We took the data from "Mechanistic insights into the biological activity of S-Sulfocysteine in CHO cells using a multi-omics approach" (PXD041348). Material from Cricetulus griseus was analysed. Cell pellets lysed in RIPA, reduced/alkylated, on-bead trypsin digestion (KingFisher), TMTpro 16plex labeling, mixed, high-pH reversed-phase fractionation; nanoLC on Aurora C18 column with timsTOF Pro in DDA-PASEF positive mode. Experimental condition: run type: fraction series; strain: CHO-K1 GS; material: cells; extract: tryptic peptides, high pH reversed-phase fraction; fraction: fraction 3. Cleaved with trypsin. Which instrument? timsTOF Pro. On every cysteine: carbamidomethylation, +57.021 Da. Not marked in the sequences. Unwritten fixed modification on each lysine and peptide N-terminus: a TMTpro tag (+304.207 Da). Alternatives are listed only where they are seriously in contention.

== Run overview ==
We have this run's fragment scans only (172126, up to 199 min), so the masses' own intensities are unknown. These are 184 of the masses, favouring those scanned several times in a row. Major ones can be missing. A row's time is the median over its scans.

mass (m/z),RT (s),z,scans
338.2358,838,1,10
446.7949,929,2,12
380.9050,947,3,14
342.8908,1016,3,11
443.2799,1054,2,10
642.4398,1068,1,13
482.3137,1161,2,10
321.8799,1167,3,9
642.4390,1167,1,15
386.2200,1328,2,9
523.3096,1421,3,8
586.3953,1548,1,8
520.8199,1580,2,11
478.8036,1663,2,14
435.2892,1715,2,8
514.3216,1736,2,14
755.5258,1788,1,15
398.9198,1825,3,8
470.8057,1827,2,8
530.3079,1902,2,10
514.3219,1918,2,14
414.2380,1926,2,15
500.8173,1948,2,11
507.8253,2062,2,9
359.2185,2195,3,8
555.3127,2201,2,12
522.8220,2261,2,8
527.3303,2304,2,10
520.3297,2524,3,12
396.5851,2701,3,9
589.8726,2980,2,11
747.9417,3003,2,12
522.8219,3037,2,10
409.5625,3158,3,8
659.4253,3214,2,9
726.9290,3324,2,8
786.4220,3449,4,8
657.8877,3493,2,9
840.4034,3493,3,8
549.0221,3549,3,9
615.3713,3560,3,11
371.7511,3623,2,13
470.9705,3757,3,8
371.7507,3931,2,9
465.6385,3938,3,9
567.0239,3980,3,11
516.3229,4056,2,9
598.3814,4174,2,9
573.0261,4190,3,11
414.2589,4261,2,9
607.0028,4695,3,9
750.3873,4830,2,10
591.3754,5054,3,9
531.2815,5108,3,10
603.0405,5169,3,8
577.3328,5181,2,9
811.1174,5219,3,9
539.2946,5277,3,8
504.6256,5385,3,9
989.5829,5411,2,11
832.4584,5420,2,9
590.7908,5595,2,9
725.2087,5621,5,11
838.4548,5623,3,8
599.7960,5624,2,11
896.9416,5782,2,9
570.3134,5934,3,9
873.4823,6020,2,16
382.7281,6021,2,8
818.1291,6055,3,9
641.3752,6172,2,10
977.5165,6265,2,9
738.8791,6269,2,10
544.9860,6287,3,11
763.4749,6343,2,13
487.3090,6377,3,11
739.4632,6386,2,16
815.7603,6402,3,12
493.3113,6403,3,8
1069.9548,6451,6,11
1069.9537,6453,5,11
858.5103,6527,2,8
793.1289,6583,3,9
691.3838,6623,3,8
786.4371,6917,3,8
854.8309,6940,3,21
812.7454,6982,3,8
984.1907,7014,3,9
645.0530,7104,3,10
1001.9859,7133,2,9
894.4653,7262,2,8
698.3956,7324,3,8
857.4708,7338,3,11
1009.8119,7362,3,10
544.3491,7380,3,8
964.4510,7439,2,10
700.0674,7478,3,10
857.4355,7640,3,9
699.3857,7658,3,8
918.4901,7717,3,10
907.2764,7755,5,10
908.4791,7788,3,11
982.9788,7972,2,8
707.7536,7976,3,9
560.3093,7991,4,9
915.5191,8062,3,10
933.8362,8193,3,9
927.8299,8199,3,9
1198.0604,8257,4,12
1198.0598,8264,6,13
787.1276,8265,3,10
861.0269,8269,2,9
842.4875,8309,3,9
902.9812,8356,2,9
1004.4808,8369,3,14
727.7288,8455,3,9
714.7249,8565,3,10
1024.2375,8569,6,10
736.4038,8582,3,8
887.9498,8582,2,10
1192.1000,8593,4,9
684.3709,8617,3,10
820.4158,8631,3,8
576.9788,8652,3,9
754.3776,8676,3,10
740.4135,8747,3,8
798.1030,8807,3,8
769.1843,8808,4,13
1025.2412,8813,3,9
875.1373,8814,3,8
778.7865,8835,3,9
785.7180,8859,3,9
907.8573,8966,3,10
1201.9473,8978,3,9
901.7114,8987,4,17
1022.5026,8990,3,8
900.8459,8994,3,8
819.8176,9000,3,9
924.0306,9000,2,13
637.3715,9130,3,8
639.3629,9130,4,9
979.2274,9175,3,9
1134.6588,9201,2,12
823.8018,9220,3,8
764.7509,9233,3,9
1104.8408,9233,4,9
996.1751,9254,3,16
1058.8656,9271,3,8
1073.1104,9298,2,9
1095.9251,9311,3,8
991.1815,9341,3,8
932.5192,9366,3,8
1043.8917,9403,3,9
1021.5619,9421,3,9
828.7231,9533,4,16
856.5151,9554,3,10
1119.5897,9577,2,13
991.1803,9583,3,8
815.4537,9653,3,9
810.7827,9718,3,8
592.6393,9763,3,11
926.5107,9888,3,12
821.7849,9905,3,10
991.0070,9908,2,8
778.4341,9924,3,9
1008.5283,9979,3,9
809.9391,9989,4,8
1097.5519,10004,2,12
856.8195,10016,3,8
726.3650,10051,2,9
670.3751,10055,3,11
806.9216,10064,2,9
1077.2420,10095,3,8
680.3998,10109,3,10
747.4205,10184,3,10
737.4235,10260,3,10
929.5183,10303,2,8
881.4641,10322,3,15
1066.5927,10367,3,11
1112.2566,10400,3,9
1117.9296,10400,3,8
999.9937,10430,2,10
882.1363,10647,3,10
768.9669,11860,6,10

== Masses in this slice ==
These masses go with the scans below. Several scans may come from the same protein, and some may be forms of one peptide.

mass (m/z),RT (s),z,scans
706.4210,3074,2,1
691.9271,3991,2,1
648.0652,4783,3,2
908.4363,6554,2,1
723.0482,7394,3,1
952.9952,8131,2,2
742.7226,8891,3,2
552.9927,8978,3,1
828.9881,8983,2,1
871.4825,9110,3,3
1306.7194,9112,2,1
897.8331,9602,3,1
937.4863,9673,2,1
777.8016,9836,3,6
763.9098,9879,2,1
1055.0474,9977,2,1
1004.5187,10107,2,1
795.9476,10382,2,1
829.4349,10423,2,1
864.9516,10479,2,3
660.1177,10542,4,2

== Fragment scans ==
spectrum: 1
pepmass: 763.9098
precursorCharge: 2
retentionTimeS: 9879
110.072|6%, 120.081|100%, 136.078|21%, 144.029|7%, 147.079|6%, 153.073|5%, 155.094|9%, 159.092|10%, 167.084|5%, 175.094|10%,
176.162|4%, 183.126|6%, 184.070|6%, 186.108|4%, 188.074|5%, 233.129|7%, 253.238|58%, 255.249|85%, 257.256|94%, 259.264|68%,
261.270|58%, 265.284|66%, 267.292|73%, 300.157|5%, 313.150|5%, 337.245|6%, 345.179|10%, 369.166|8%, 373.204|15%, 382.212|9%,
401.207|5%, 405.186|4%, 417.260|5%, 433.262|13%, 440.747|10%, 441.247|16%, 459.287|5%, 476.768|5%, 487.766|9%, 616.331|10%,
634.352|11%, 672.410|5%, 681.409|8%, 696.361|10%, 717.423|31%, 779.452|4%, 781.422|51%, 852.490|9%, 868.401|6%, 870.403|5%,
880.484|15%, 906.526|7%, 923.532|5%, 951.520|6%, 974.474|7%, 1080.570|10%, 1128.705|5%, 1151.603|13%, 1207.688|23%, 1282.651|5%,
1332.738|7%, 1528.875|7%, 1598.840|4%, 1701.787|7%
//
Fragment matches: 634.352 -> b3, 781.422 -> b4, 880.484 -> b5, 951.520 -> b6, 1080.570 -> b7, 1151.603 -> b8, 1282.651 -> b9, 852.490 -> a5, 923.532 -> a6, 120.081 -> Imm-F
Proposed peptide: QNSFVAEAMLL
Conf.: 0.70
Protein: Coatomer subunit beta (Copb1, A0A8C2MCC1), if the peptide is right

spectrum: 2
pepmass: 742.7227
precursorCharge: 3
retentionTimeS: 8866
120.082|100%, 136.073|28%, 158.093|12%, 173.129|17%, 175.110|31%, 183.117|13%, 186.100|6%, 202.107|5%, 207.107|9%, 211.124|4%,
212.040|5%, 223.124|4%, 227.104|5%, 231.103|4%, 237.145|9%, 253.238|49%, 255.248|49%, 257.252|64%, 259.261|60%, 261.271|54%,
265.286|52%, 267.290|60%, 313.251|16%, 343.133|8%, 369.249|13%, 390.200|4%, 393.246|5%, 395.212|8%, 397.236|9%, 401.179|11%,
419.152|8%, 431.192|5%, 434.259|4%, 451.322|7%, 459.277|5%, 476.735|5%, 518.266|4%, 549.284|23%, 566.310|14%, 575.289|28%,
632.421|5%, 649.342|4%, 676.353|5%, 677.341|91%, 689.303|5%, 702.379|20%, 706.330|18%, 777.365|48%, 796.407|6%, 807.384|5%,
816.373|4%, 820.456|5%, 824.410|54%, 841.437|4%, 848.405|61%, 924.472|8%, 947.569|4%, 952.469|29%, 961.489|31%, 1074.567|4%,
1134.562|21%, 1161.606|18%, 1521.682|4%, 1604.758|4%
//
Fragment matches: 518.266 -> y4, 575.289 -> y5, 706.330 -> y6, 777.365 -> y7, 848.405 -> y8, 961.489 -> y9, 1074.567 -> y10, 1161.606 -> y11, 434.259 -> b1, 549.284 -> b2, 677.341 -> b3, 824.410 -> b4, 952.469 -> b5, 158.093 -> y1-NH3, 689.303 -> y6-NH3, 807.384 -> b4-NH3, 649.342 -> a3, 924.472 -> a5, 369.249 -> internal LLAA, 401.179 -> internal GNTQ, 120.082 -> Imm-F
Proposed peptide: EDQFQLSLLAAMGNTQR
Conf.: 0.99
Protein: Coatomer subunit beta (Copb1, A0A8C2MCC1)

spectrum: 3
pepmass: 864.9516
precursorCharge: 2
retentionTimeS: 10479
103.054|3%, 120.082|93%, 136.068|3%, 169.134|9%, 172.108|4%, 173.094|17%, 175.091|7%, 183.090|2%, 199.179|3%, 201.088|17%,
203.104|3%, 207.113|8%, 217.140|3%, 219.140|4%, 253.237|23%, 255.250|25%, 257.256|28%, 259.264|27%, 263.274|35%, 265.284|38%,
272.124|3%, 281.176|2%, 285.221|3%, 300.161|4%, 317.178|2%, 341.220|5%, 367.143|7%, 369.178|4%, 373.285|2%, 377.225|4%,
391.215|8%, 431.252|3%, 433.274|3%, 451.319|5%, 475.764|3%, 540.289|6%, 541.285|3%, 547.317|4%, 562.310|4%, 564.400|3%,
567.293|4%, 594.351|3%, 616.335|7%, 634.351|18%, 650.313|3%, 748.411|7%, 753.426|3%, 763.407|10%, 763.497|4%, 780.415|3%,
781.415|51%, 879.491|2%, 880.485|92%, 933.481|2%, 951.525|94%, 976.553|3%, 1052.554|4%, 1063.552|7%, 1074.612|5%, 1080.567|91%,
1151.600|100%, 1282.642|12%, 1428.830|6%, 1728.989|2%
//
Fragment matches: 433.274 -> b1, 547.317 -> b2, 634.351 -> b3, 781.415 -> b4, 880.485 -> b5, 951.525 -> b6, 1080.567 -> b7, 1151.600 -> b8, 1282.642 -> b9, 616.335 -> b3-H2O, 763.407 -> b4-H2O, 1063.552 -> b7-NH3, 753.426 -> a4, 173.094 -> internal AE-CO, 201.088 -> internal AE, 272.124 -> internal AEA, 120.082 -> Imm-F
Proposed peptide: QNSFVAEAMLLMA
Conf.: 0.99
Protein: Coatomer subunit beta (Copb1, A0A8C2MCC1)

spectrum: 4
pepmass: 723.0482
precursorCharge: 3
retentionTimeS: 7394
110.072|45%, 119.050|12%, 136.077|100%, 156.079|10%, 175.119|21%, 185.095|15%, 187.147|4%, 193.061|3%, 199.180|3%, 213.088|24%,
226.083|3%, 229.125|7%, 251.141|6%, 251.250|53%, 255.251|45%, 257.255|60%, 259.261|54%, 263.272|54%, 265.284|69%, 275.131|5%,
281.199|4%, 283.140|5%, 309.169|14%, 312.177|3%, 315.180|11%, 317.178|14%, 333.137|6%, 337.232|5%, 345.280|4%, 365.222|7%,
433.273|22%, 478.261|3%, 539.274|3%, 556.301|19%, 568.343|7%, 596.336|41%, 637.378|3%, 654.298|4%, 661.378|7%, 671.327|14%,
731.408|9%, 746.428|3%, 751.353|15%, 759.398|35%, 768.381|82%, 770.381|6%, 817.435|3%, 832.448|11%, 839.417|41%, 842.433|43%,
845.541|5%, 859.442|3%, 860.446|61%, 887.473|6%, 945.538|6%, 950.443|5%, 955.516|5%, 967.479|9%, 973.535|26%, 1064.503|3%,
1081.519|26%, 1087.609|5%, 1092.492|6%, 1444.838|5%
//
Fragment matches: 175.119 -> y1, 312.177 -> y2, 556.301 -> y4, 671.327 -> y5, 768.381 -> y6, 839.417 -> y7, 967.479 -> y8, 1081.519 -> y9, 433.273 -> b1, 596.336 -> b2, 759.398 -> b3, 860.446 -> b4, 973.535 -> b5, 539.274 -> y4-NH3, 654.298 -> y5-NH3, 751.353 -> y6-NH3, 950.443 -> y8-NH3, 842.433 -> b4-H2O, 955.516 -> b5-H2O, 568.343 -> a2, 731.408 -> a3, 832.448 -> a4, 945.538 -> a5, 213.088 -> internal PD, 110.072 -> Imm-H, 136.077 -> Imm-Y
Proposed peptide: QYYTLLNQAPDMLHR
Conf.: 0.99
Protein: Ras GTPase-activating protein-binding protein 1 (G3bp1, A0A9J7JVX0)

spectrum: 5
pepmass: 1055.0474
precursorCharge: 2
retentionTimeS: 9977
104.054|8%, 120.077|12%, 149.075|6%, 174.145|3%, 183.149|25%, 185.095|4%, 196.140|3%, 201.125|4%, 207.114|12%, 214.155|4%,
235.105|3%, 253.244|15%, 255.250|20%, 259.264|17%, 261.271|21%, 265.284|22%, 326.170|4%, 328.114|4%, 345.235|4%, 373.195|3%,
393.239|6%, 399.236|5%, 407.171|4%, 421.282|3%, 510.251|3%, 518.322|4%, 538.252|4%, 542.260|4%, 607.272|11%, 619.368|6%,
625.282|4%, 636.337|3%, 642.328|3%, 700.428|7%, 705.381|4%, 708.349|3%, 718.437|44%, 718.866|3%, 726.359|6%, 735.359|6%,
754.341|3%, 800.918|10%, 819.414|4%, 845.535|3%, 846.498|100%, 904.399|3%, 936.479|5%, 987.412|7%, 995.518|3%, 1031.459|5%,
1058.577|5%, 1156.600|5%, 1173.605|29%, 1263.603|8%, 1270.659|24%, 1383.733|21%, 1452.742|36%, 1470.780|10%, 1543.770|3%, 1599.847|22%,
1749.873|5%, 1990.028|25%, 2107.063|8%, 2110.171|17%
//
Fragment matches: 726.359 -> y6, 936.479 -> y8, 1263.603 -> y11, 518.322 -> b2, 619.368 -> b3, 718.437 -> b4, 846.498 -> b5, 1058.577 -> b7, 1173.605 -> b8, 1270.659 -> b9, 1383.733 -> b10, 1470.780 -> b11, 1990.028 -> b15, 708.349 -> y6-H2O, 700.428 -> b4-H2O, 1156.600 -> b8-NH3, 1452.742 -> b11-H2O, 1599.847 -> b12-H2O, 207.114 -> internal SF-CO, 235.105 -> internal SF, 326.170 -> internal DPI, 328.114 -> internal PDD, 407.171 -> internal FMQ, 538.252 -> internal PDDPI, 625.282 -> internal PDDPIS, 104.054 -> Imm-M
Proposed peptide: NVTVQPDDPISFMQLT
Conf.: 0.99
Protein: Coatomer subunit beta (Copb1, A0A8C2MCC1)

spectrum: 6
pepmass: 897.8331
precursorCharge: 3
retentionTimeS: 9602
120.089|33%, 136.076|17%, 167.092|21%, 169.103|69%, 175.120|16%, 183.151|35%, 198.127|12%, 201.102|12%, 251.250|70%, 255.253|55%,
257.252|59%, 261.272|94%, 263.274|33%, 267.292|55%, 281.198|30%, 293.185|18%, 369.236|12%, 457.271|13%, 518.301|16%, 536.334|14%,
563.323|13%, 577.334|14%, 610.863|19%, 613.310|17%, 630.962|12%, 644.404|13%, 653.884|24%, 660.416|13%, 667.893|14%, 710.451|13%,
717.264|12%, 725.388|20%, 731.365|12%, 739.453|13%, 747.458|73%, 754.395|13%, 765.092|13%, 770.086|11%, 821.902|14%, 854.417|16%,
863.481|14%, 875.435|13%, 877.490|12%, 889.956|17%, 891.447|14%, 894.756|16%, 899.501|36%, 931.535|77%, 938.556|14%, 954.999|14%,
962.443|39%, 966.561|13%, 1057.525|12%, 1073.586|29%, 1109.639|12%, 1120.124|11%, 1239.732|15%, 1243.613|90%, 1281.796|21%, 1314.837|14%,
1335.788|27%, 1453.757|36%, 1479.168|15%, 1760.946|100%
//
Fragment matches: 175.120 -> y1, 731.365 -> y7, 875.435 -> y9, 962.443 -> y10, 1243.613 -> y13, 1453.757 -> y15, 1760.946 -> y18, 660.416 -> b3, 747.458 -> b4, 931.535 -> b6, 1335.788 -> b10, 1057.525 -> y11-H2O, 613.310 -> y13-H2O++
Proposed peptide: LELSPSPPLPLPALSGSPADSSVR
Conf.: 0.90
Protein: Solute carrier family 35 member B1 (Slc35b1, G3HJQ0)

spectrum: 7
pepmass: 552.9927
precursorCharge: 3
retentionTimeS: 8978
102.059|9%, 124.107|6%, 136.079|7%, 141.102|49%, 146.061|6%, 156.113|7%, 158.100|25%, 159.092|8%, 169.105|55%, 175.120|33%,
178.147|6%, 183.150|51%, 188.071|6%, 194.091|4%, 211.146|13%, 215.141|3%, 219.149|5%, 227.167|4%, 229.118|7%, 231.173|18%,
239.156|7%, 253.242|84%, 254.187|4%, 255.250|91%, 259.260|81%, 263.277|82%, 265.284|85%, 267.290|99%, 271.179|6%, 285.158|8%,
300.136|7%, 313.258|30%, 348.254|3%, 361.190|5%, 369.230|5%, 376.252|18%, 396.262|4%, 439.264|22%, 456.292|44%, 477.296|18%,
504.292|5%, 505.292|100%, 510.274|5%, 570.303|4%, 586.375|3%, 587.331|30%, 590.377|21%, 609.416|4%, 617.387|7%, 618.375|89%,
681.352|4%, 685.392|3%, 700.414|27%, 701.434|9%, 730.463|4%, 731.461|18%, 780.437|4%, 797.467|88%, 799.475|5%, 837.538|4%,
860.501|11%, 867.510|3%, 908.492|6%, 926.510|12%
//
Fragment matches: 175.120 -> y1, 456.292 -> y4, 587.331 -> y5, 700.414 -> y6, 797.467 -> y7, 926.510 -> y8, 376.252 -> b1, 505.292 -> b2, 618.375 -> b3, 731.461 -> b4, 860.501 -> b5, 271.179 -> y2-NH3, 439.264 -> y4-NH3, 570.303 -> y5-NH3, 780.437 -> y7-NH3, 908.492 -> y8-H2O, 348.254 -> a1, 477.296 -> a2, 590.377 -> a3, 300.136 -> internal MPA, 510.274 -> internal PLMPA
Proposed peptide: AELLEPLMPAIR
Conf.: 0.99
Protein: Coatomer subunit beta (Copb1, A0A8C2MCC1)

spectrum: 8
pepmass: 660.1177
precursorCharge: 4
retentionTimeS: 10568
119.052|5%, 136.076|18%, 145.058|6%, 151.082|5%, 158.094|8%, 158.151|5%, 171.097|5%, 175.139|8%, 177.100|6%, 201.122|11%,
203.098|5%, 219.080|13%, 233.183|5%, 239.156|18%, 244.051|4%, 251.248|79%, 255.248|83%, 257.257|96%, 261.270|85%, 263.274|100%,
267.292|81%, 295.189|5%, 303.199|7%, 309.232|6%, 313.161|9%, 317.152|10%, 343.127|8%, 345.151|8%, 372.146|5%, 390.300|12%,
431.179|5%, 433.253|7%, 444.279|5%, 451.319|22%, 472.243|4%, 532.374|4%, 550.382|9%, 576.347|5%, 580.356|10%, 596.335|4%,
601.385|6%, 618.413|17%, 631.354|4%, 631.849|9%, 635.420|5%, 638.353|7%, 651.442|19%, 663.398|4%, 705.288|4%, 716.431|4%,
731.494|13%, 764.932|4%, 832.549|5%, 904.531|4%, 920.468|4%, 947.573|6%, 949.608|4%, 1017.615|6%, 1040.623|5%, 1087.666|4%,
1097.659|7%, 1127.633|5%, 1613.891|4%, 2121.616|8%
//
Fragment matches: 451.319 -> y1, 1040.623 -> y6, 663.398 -> b3, 920.468 -> b14++
Proposed peptide: AMRQEGAQHGARLESLFK
Conf.: 0.45
Protein: Vacuolar protein sorting-associated protein 35 (H671_3g10061, G3I8H3), if the peptide is right

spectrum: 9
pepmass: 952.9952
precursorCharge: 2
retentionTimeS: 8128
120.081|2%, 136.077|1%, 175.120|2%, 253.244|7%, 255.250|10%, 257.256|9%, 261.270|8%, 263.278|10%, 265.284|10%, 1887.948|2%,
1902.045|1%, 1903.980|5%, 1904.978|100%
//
Fragment matches: 175.120 -> y1, 1904.978 -> precursor, 120.081 -> Imm-F, 136.077 -> Imm-Y
Proposed peptide: DFFQNYGNVVELR
Conf.: 0.60
Protein: Ras GTPase-activating protein-binding protein 1 (G3bp1, A0A9J7JVX0), if the peptide is right

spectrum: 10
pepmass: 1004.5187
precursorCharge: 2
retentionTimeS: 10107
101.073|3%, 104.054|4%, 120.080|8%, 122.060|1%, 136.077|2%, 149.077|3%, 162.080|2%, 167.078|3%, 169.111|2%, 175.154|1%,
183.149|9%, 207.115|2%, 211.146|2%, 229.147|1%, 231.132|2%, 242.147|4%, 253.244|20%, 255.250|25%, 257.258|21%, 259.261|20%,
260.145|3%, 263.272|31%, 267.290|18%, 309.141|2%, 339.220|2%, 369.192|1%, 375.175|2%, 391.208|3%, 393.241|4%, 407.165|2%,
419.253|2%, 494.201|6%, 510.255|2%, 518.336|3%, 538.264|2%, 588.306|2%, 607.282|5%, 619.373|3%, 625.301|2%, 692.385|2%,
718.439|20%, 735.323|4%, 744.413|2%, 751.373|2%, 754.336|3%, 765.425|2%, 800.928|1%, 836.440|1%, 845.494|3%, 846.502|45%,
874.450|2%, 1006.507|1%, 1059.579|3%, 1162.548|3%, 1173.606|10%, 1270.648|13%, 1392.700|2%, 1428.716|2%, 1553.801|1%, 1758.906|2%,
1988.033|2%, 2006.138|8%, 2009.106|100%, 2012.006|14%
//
Against scan 5, this peptide measures about 101.06 Da lighter. Shared peaks include that scan's b3, b4, b5, b8 and b9. Moved by the same mass: that scan's y6 to 625.301 (y5 here), y11 to 1162.548 (y10 here).
Fragment matches: 391.208 -> y3, 538.264 -> y4, 625.301 -> y5, 1162.548 -> y10, 419.253 -> b1, 518.336 -> b2, 619.373 -> b3, 718.439 -> b4, 846.502 -> b5, 1173.606 -> b8, 1270.648 -> b9, 607.282 -> y5-H2O, 104.054 -> Imm-M, 120.080 -> Imm-F
Proposed peptide: NVTVQPDDPISFMQL
Conf.: 0.99
Protein: Coatomer subunit beta (Copb1, A0A8C2MCC1)

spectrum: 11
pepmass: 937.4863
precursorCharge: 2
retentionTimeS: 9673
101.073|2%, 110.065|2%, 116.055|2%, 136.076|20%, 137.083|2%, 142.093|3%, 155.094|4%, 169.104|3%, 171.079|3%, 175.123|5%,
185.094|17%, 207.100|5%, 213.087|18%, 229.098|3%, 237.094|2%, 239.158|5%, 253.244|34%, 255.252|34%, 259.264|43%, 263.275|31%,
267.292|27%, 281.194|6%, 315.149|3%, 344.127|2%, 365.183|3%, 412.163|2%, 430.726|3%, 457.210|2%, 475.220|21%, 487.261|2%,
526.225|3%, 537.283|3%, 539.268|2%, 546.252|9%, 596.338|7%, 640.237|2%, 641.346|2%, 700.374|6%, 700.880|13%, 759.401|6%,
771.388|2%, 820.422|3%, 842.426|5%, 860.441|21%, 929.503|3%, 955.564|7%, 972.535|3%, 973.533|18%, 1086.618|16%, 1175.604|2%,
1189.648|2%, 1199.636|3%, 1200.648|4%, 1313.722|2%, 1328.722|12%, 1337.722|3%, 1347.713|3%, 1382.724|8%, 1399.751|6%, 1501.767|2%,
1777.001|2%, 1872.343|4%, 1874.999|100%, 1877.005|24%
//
Relative to scan 4, the neutral mass is about 293.16 Da lighter. Recurring here: that scan's b2, b3, b4 and b5. Shifted by that mass: that scan's y6 to 475.220 (y4 here), y7 to 546.252 (y5 here).
Fragment matches: 475.220 -> y4, 546.252 -> y5, 596.338 -> b2, 759.401 -> b3, 860.441 -> b4, 973.533 -> b5, 1086.618 -> b6, 1200.648 -> b7, 1328.722 -> b8, 1399.751 -> b9, 457.210 -> y4-H2O, 842.426 -> b4-H2O, 1382.724 -> b9-NH3, 344.127 -> internal PDM, 136.076 -> Imm-Y
Proposed peptide: QYYTLLNQAPDML
Conf.: 0.99
Protein: Ras GTPase-activating protein-binding protein 1 (G3bp1, A0A9J7JVX0)

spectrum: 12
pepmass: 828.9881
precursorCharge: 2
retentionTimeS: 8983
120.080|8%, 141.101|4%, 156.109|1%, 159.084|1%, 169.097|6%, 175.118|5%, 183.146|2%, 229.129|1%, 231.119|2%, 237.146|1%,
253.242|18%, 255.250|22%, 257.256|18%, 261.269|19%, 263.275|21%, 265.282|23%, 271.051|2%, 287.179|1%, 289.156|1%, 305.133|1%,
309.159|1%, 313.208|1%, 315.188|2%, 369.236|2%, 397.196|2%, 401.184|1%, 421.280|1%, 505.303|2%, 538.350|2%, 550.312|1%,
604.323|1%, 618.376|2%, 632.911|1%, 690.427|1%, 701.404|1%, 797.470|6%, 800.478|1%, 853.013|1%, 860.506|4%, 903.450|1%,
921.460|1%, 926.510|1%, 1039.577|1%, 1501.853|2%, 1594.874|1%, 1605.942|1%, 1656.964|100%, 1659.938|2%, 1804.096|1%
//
Same neutral mass as scan 7, at another charge and at about the same time. Recurring here: scan 7's b3, b5, y1, y7 and y8.
Fragment matches: 175.118 -> y1, 797.470 -> y7, 926.510 -> y8, 1039.577 -> y9, 618.376 -> b3, 860.506 -> b5, 1656.964 -> precursor
Proposed peptide: AELLEPLMPAIR
Conf.: 0.80
Protein: Coatomer subunit beta (Copb1, A0A8C2MCC1), if the peptide is right

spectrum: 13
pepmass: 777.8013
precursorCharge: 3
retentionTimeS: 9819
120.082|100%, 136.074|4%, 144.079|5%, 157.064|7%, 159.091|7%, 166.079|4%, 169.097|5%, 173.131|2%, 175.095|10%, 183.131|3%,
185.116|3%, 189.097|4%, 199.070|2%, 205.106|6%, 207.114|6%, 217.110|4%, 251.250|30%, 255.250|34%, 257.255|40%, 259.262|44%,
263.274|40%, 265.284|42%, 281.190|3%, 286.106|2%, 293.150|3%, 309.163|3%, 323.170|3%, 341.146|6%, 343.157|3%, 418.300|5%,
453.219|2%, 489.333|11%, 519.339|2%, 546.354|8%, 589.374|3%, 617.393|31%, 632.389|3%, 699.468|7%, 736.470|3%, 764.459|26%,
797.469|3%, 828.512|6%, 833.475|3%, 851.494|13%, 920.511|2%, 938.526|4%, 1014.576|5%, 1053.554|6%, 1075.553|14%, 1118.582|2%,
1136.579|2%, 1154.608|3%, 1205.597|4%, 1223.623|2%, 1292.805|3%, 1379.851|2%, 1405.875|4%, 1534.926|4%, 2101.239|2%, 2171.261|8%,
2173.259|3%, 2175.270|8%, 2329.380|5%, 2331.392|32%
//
Relative to scan 7, the neutral mass is about 674.43 Da heavier. Shared peaks include that scan's y7. Moved by the same mass: that scan's b3 to 1292.805 (b6 here), b4 to 1405.875 (b7 here), b5 to 1534.926 (b8 here).
Fragment matches: 797.469 -> y7, 418.300 -> b1, 1292.805 -> b6, 1405.875 -> b7, 1534.926 -> b8, 2331.392 -> precursor
Proposed peptide: LKEAELLEPLMPAIR
Conf.: 0.90
Protein: Coatomer subunit beta (Copb1, A0A8C2MCC1)
Likely interfering peptide: LAGAFSSDTSFF/2 at m/z 777.39, with 489.333 -> b2, 546.354 -> b3, 617.393 -> b4, 764.459 -> b5, 851.494 -> b6, 938.526 -> b7, 1053.554 -> b8

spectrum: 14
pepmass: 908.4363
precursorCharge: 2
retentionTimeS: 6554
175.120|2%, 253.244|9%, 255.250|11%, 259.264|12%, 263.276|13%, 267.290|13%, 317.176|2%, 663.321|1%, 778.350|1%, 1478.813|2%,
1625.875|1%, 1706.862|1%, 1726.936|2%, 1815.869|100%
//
Fragment matches: 175.120 -> y1, 663.321 -> y5, 778.350 -> y6, 1815.869 -> precursor
Proposed peptide: MWSTIDDSQICR
Conf.: 0.90
Protein: General transcription and DNA repair factor IIH helicase/translocase subunit XPB (I79_011220, G3HKJ3)

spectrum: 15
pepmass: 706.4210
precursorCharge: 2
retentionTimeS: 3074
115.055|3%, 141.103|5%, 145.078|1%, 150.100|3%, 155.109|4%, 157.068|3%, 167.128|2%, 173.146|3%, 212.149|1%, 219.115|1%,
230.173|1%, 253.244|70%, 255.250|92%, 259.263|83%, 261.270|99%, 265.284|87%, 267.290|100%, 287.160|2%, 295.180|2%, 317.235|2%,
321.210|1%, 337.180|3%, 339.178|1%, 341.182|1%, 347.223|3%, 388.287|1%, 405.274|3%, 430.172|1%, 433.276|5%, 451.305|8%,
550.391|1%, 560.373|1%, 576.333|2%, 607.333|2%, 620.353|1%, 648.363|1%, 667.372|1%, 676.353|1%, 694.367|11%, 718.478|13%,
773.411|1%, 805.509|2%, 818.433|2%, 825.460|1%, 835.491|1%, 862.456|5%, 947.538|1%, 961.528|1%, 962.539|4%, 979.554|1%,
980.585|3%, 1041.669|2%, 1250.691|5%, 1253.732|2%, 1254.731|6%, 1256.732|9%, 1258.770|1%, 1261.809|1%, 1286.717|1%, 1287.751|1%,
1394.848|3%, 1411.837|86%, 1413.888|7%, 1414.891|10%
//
Fragment matches: 550.391 -> y2, 718.478 -> y4, 805.509 -> y5, 433.276 -> b1, 607.333 -> b3, 694.367 -> b4, 862.456 -> b6, 961.528 -> b7, 962.539 -> y7-NH3, 676.353 -> b4-H2O, 773.411 -> b5-H2O, 405.274 -> a1, 1411.837 -> precursor
Proposed peptide: QSSSPAVK
Conf.: 0.75
Protein: Coatomer subunit beta (Copb1, A0A8C2MCC1), if the peptide is right

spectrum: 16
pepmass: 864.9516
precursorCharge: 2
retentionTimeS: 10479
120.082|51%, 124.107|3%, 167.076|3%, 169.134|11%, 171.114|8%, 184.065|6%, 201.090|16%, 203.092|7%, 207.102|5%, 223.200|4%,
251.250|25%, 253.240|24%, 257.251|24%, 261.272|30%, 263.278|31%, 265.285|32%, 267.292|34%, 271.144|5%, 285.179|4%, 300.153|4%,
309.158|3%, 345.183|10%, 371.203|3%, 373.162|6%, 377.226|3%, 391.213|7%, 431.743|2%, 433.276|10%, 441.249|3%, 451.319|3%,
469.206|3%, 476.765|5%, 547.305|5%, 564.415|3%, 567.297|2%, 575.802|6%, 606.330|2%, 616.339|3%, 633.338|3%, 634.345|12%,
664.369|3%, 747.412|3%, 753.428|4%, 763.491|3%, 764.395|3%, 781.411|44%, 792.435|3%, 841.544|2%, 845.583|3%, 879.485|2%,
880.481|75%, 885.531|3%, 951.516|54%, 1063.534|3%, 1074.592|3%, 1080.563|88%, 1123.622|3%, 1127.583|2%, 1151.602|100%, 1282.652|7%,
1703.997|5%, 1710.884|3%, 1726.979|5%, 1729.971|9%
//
Same precursor as scan 3 and at about the same time. Shared peaks include that scan's b2, b3, b4, b5, b6, b7, b8 and b9.
Fragment matches: 433.276 -> b1, 547.305 -> b2, 634.345 -> b3, 781.411 -> b4, 880.481 -> b5, 951.516 -> b6, 1080.563 -> b7, 1151.602 -> b8, 1282.652 -> b9, 616.339 -> b3-H2O, 764.395 -> b4-NH3, 1063.534 -> b7-NH3, 171.114 -> internal VA, 300.153 -> internal VAE, 120.082 -> Imm-F
Proposed peptide: QNSFVAEAMLLMA
Conf.: 0.99
Protein: Coatomer subunit beta (Copb1, A0A8C2MCC1)

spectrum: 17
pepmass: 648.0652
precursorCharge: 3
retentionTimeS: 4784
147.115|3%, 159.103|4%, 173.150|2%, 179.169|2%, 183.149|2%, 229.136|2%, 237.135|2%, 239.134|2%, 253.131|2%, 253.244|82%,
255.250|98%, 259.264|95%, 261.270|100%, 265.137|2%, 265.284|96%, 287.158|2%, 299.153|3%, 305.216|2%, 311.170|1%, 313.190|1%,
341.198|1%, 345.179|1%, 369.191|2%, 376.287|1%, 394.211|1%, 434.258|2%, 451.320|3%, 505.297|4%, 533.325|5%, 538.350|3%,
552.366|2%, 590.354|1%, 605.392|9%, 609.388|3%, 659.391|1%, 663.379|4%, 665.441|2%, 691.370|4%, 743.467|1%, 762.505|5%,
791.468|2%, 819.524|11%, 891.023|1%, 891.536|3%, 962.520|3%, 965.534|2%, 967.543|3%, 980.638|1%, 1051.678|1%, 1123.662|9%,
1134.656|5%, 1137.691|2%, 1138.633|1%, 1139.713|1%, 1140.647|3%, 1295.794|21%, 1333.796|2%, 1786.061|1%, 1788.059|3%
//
Fragment matches: 451.320 -> y1, 538.350 -> y2, 609.388 -> y3, 819.524 -> y5, 1123.662 -> b5, 1333.796 -> b7, 305.216 -> tag ion
Proposed peptide: KEAADPLASK
Conf.: 0.90
Protein: Coatomer subunit beta (Copb1, A0A8C2MCC1)

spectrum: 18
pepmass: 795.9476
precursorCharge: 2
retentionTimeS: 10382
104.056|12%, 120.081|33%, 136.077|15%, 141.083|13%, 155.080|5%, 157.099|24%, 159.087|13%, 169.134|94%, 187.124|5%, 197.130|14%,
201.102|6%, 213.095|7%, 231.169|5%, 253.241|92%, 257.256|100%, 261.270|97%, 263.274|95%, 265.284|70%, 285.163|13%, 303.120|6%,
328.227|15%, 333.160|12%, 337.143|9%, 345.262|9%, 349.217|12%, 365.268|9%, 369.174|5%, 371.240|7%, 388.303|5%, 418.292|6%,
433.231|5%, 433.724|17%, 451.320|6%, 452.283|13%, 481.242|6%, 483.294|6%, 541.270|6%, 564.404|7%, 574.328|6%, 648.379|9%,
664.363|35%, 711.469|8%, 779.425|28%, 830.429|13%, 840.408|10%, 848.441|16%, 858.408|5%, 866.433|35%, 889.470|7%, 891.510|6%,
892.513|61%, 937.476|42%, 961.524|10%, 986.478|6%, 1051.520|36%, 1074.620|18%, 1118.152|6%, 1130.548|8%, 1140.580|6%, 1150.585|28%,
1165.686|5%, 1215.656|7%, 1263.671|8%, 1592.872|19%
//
Fragment matches: 231.169 -> y2, 328.227 -> y3, 452.283 -> b1, 664.363 -> b3, 866.433 -> b5, 937.476 -> b6, 1051.520 -> b7, 1150.585 -> b8, 1263.671 -> b9, 120.081 -> Imm-F
Proposed peptide: FPDMAANVIPVL
Conf.: 0.99
Protein: Coatomer subunit beta (Copb1, A0A8C2MCC1)

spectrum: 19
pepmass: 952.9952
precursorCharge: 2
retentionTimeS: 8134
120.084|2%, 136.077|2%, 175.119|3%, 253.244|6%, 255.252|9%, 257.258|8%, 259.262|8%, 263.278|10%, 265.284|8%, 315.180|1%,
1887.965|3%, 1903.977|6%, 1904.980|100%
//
Fragment matches: 175.119 -> y1, 1904.980 -> precursor, 136.077 -> Imm-Y
Proposed peptide: DFFQNYGNVVELR
Conf.: 0.60
Protein: Ras GTPase-activating protein-binding protein 1 (G3bp1, A0A9J7JVX0), if the peptide is right

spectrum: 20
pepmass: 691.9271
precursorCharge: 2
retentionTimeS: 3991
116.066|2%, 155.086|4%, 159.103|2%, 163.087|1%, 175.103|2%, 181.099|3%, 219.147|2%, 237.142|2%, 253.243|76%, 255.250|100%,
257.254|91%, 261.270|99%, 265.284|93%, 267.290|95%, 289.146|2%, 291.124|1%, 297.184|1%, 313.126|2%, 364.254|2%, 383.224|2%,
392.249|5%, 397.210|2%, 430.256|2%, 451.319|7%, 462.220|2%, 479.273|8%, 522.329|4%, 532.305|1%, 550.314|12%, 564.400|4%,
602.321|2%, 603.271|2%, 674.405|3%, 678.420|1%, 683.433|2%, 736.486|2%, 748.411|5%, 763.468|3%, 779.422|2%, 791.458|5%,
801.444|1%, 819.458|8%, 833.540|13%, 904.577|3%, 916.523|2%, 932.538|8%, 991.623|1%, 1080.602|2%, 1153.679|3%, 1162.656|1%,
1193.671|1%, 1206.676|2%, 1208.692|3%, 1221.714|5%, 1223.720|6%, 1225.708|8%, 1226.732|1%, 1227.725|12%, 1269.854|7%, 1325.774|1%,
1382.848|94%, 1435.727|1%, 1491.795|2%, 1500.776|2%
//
Fragment matches: 451.319 -> y1, 564.400 -> y2, 736.486 -> y4, 833.540 -> y5, 904.577 -> y6, 991.623 -> y7, 392.249 -> b1, 479.273 -> b2, 550.314 -> b3, 748.411 -> b5, 819.458 -> b6, 932.538 -> b7, 532.305 -> b3-H2O, 801.444 -> b6-H2O, 364.254 -> a1, 522.329 -> a3, 791.458 -> a6, 1382.848 -> precursor
Proposed peptide: SSAPTAIK
Conf.: 0.90
Protein: Coatomer subunit beta (Copb1, A0A8C2MCC1)

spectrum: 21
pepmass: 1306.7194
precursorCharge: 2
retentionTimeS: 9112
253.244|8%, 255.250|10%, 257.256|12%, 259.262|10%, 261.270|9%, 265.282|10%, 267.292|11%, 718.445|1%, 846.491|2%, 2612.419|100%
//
Fragment matches: 718.445 -> b4, 846.491 -> b5, 2612.419 -> precursor
Proposed peptide: NVTVQPDDPISFMQLTAK
Conf.: 0.60
Protein: Coatomer subunit beta (Copb1, A0A8C2MCC1), if the peptide is right

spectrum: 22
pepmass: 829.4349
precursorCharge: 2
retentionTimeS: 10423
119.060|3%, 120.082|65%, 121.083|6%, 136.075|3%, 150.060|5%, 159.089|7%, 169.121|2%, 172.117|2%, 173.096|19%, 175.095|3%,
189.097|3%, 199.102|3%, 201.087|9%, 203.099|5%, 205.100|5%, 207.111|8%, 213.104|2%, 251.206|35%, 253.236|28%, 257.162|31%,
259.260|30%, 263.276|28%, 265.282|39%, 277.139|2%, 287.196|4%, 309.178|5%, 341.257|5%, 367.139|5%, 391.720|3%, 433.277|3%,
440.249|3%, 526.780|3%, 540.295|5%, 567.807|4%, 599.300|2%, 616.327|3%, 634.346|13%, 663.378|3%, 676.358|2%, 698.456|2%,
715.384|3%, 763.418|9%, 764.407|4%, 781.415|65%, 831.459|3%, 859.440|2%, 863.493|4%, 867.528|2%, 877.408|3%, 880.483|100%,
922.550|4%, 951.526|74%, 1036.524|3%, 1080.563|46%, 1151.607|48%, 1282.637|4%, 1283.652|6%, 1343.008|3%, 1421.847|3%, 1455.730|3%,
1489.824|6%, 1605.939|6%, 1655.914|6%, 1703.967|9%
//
Against scan 3, this peptide measures about 71.03 Da lighter. Shared peaks include scan 3's b1, b3, b4, b5, b6, b7, b8 and b9.
Fragment matches: 150.060 -> y1, 433.277 -> b1, 634.346 -> b3, 781.415 -> b4, 880.483 -> b5, 951.526 -> b6, 1080.563 -> b7, 1151.607 -> b8, 1282.637 -> b9, 859.440 -> y8-H2O, 616.327 -> b3-H2O, 763.418 -> b4-H2O, 201.087 -> internal AE, 120.082 -> Imm-F
Proposed peptide: QNSFVAEAMLLM
Conf.: 0.99
Protein: Coatomer subunit beta (Copb1, A0A8C2MCC1)

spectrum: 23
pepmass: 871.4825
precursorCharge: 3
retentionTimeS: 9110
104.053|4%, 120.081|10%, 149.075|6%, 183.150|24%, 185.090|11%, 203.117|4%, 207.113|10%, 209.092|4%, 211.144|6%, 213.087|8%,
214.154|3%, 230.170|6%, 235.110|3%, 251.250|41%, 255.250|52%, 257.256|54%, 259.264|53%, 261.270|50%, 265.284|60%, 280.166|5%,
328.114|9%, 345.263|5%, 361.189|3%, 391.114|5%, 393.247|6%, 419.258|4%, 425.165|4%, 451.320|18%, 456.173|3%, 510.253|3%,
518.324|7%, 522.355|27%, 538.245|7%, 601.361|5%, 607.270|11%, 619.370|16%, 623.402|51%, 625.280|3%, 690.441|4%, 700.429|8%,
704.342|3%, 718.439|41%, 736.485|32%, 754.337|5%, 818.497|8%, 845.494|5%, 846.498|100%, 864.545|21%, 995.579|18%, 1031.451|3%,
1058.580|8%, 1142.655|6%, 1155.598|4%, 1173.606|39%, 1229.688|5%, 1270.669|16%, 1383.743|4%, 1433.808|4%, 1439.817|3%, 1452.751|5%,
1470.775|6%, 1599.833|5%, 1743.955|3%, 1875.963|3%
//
Relative to scan 5, the neutral mass is about 503.35 Da heavier. Shared peaks include scan 5's b3, b4, b5, b7, b8, b9, b10 and b11. Shifted by that mass: scan 5's y6 to 1229.688 (y8 here), y8 to 1439.817 (y10 here).
Fragment matches: 451.320 -> y1, 522.355 -> y2, 623.402 -> y3, 736.485 -> y4, 864.545 -> y5, 995.579 -> y6, 1142.655 -> y7, 1229.688 -> y8, 1439.817 -> y10, 419.258 -> b1, 518.324 -> b2, 619.370 -> b3, 718.439 -> b4, 846.498 -> b5, 1058.580 -> b7, 1173.606 -> b8, 1270.669 -> b9, 1383.743 -> b10, 1470.775 -> b11, 601.361 -> b3-H2O, 700.429 -> b4-H2O, 1155.598 -> b8-H2O, 1452.751 -> b11-H2O, 1599.833 -> b12-H2O, 690.441 -> a4, 183.150 -> internal PI-CO, 185.090 -> internal PD-CO, 211.144 -> internal PI, 213.087 -> internal PD, 328.114 -> internal PDD, 425.165 -> internal PDDP, 456.173 -> internal QPDD, 625.280 -> internal PDDPIS, 704.342 -> internal PISFMQ, 104.053 -> Imm-M, 120.081 -> Imm-F
Proposed peptide: NVTVQPDDPISFMQLTAK
Conf.: 0.99
Protein: Coatomer subunit beta (Copb1, A0A8C2MCC1)

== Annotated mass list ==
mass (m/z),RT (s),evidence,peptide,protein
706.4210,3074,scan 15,QSSSPAVK (uncertain),"Copb1, if the peptide is right"
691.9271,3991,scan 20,SSAPTAIK,Copb1
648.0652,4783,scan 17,KEAADPLASK,Copb1
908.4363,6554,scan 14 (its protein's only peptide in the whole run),MWSTIDDSQICR,General transcription and DNA repair factor IIH helicase/translocase subunit XPB (G3HKJ3) (rests on one peptide)
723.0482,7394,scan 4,QYYTLLNQAPDMLHR,G3bp1
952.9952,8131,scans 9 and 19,DFFQNYGNVVELR (uncertain),"G3bp1, if the peptide is right"
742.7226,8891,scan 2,EDQFQLSLLAAMGNTQR,Copb1
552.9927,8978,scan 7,AELLEPLMPAIR,Copb1
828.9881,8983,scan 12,AELLEPLMPAIR (uncertain),"Copb1, if the peptide is right"
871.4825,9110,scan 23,NVTVQPDDPISFMQLTAK,Copb1
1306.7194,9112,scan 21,NVTVQPDDPISFMQLTAK (uncertain),"Copb1, if the peptide is right"
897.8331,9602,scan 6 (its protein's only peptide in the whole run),LELSPSPPLPLPALSGSPADSSVR,Slc35b1 (rests on one peptide)
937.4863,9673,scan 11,QYYTLLNQAPDML,G3bp1
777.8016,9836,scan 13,LKEAELLEPLMPAIR,Copb1
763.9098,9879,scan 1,QNSFVAEAMLL (uncertain),"Copb1, if the peptide is right"
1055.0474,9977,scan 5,NVTVQPDDPISFMQLT,Copb1
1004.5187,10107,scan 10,NVTVQPDDPISFMQL,Copb1
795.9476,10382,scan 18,FPDMAANVIPVL,Copb1
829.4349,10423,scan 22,QNSFVAEAMLLM,Copb1
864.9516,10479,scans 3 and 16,QNSFVAEAMLLMA,Copb1
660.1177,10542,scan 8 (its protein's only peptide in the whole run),AMRQEGAQHGARLESLFK (only a guess),"Vacuolar protein sorting-associated protein 35 (G3I8H3), if the peptide is right (rests on one peptide)"

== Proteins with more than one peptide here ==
- Scans 2, 3, 5, 7, 10, 13, 16, 17, 18, 20, 22 and 23: 11 peptides of Coatomer subunit beta (Copb1, A0A8C2MCC1). These scans cover residues 127-141, 272-279, 394-405, 578-590, 662-679 and 686-712 of its 953 residues. Scans 1, 12, 15 and 21 may belong here too.
- Scans 4 and 11: 2 peptides of Ras GTPase-activating protein-binding protein 1 (G3bp1, A0A9J7JVX0). These scans cover residues 18-32 of its 465 residues. Scans 9 and 19 may belong here too.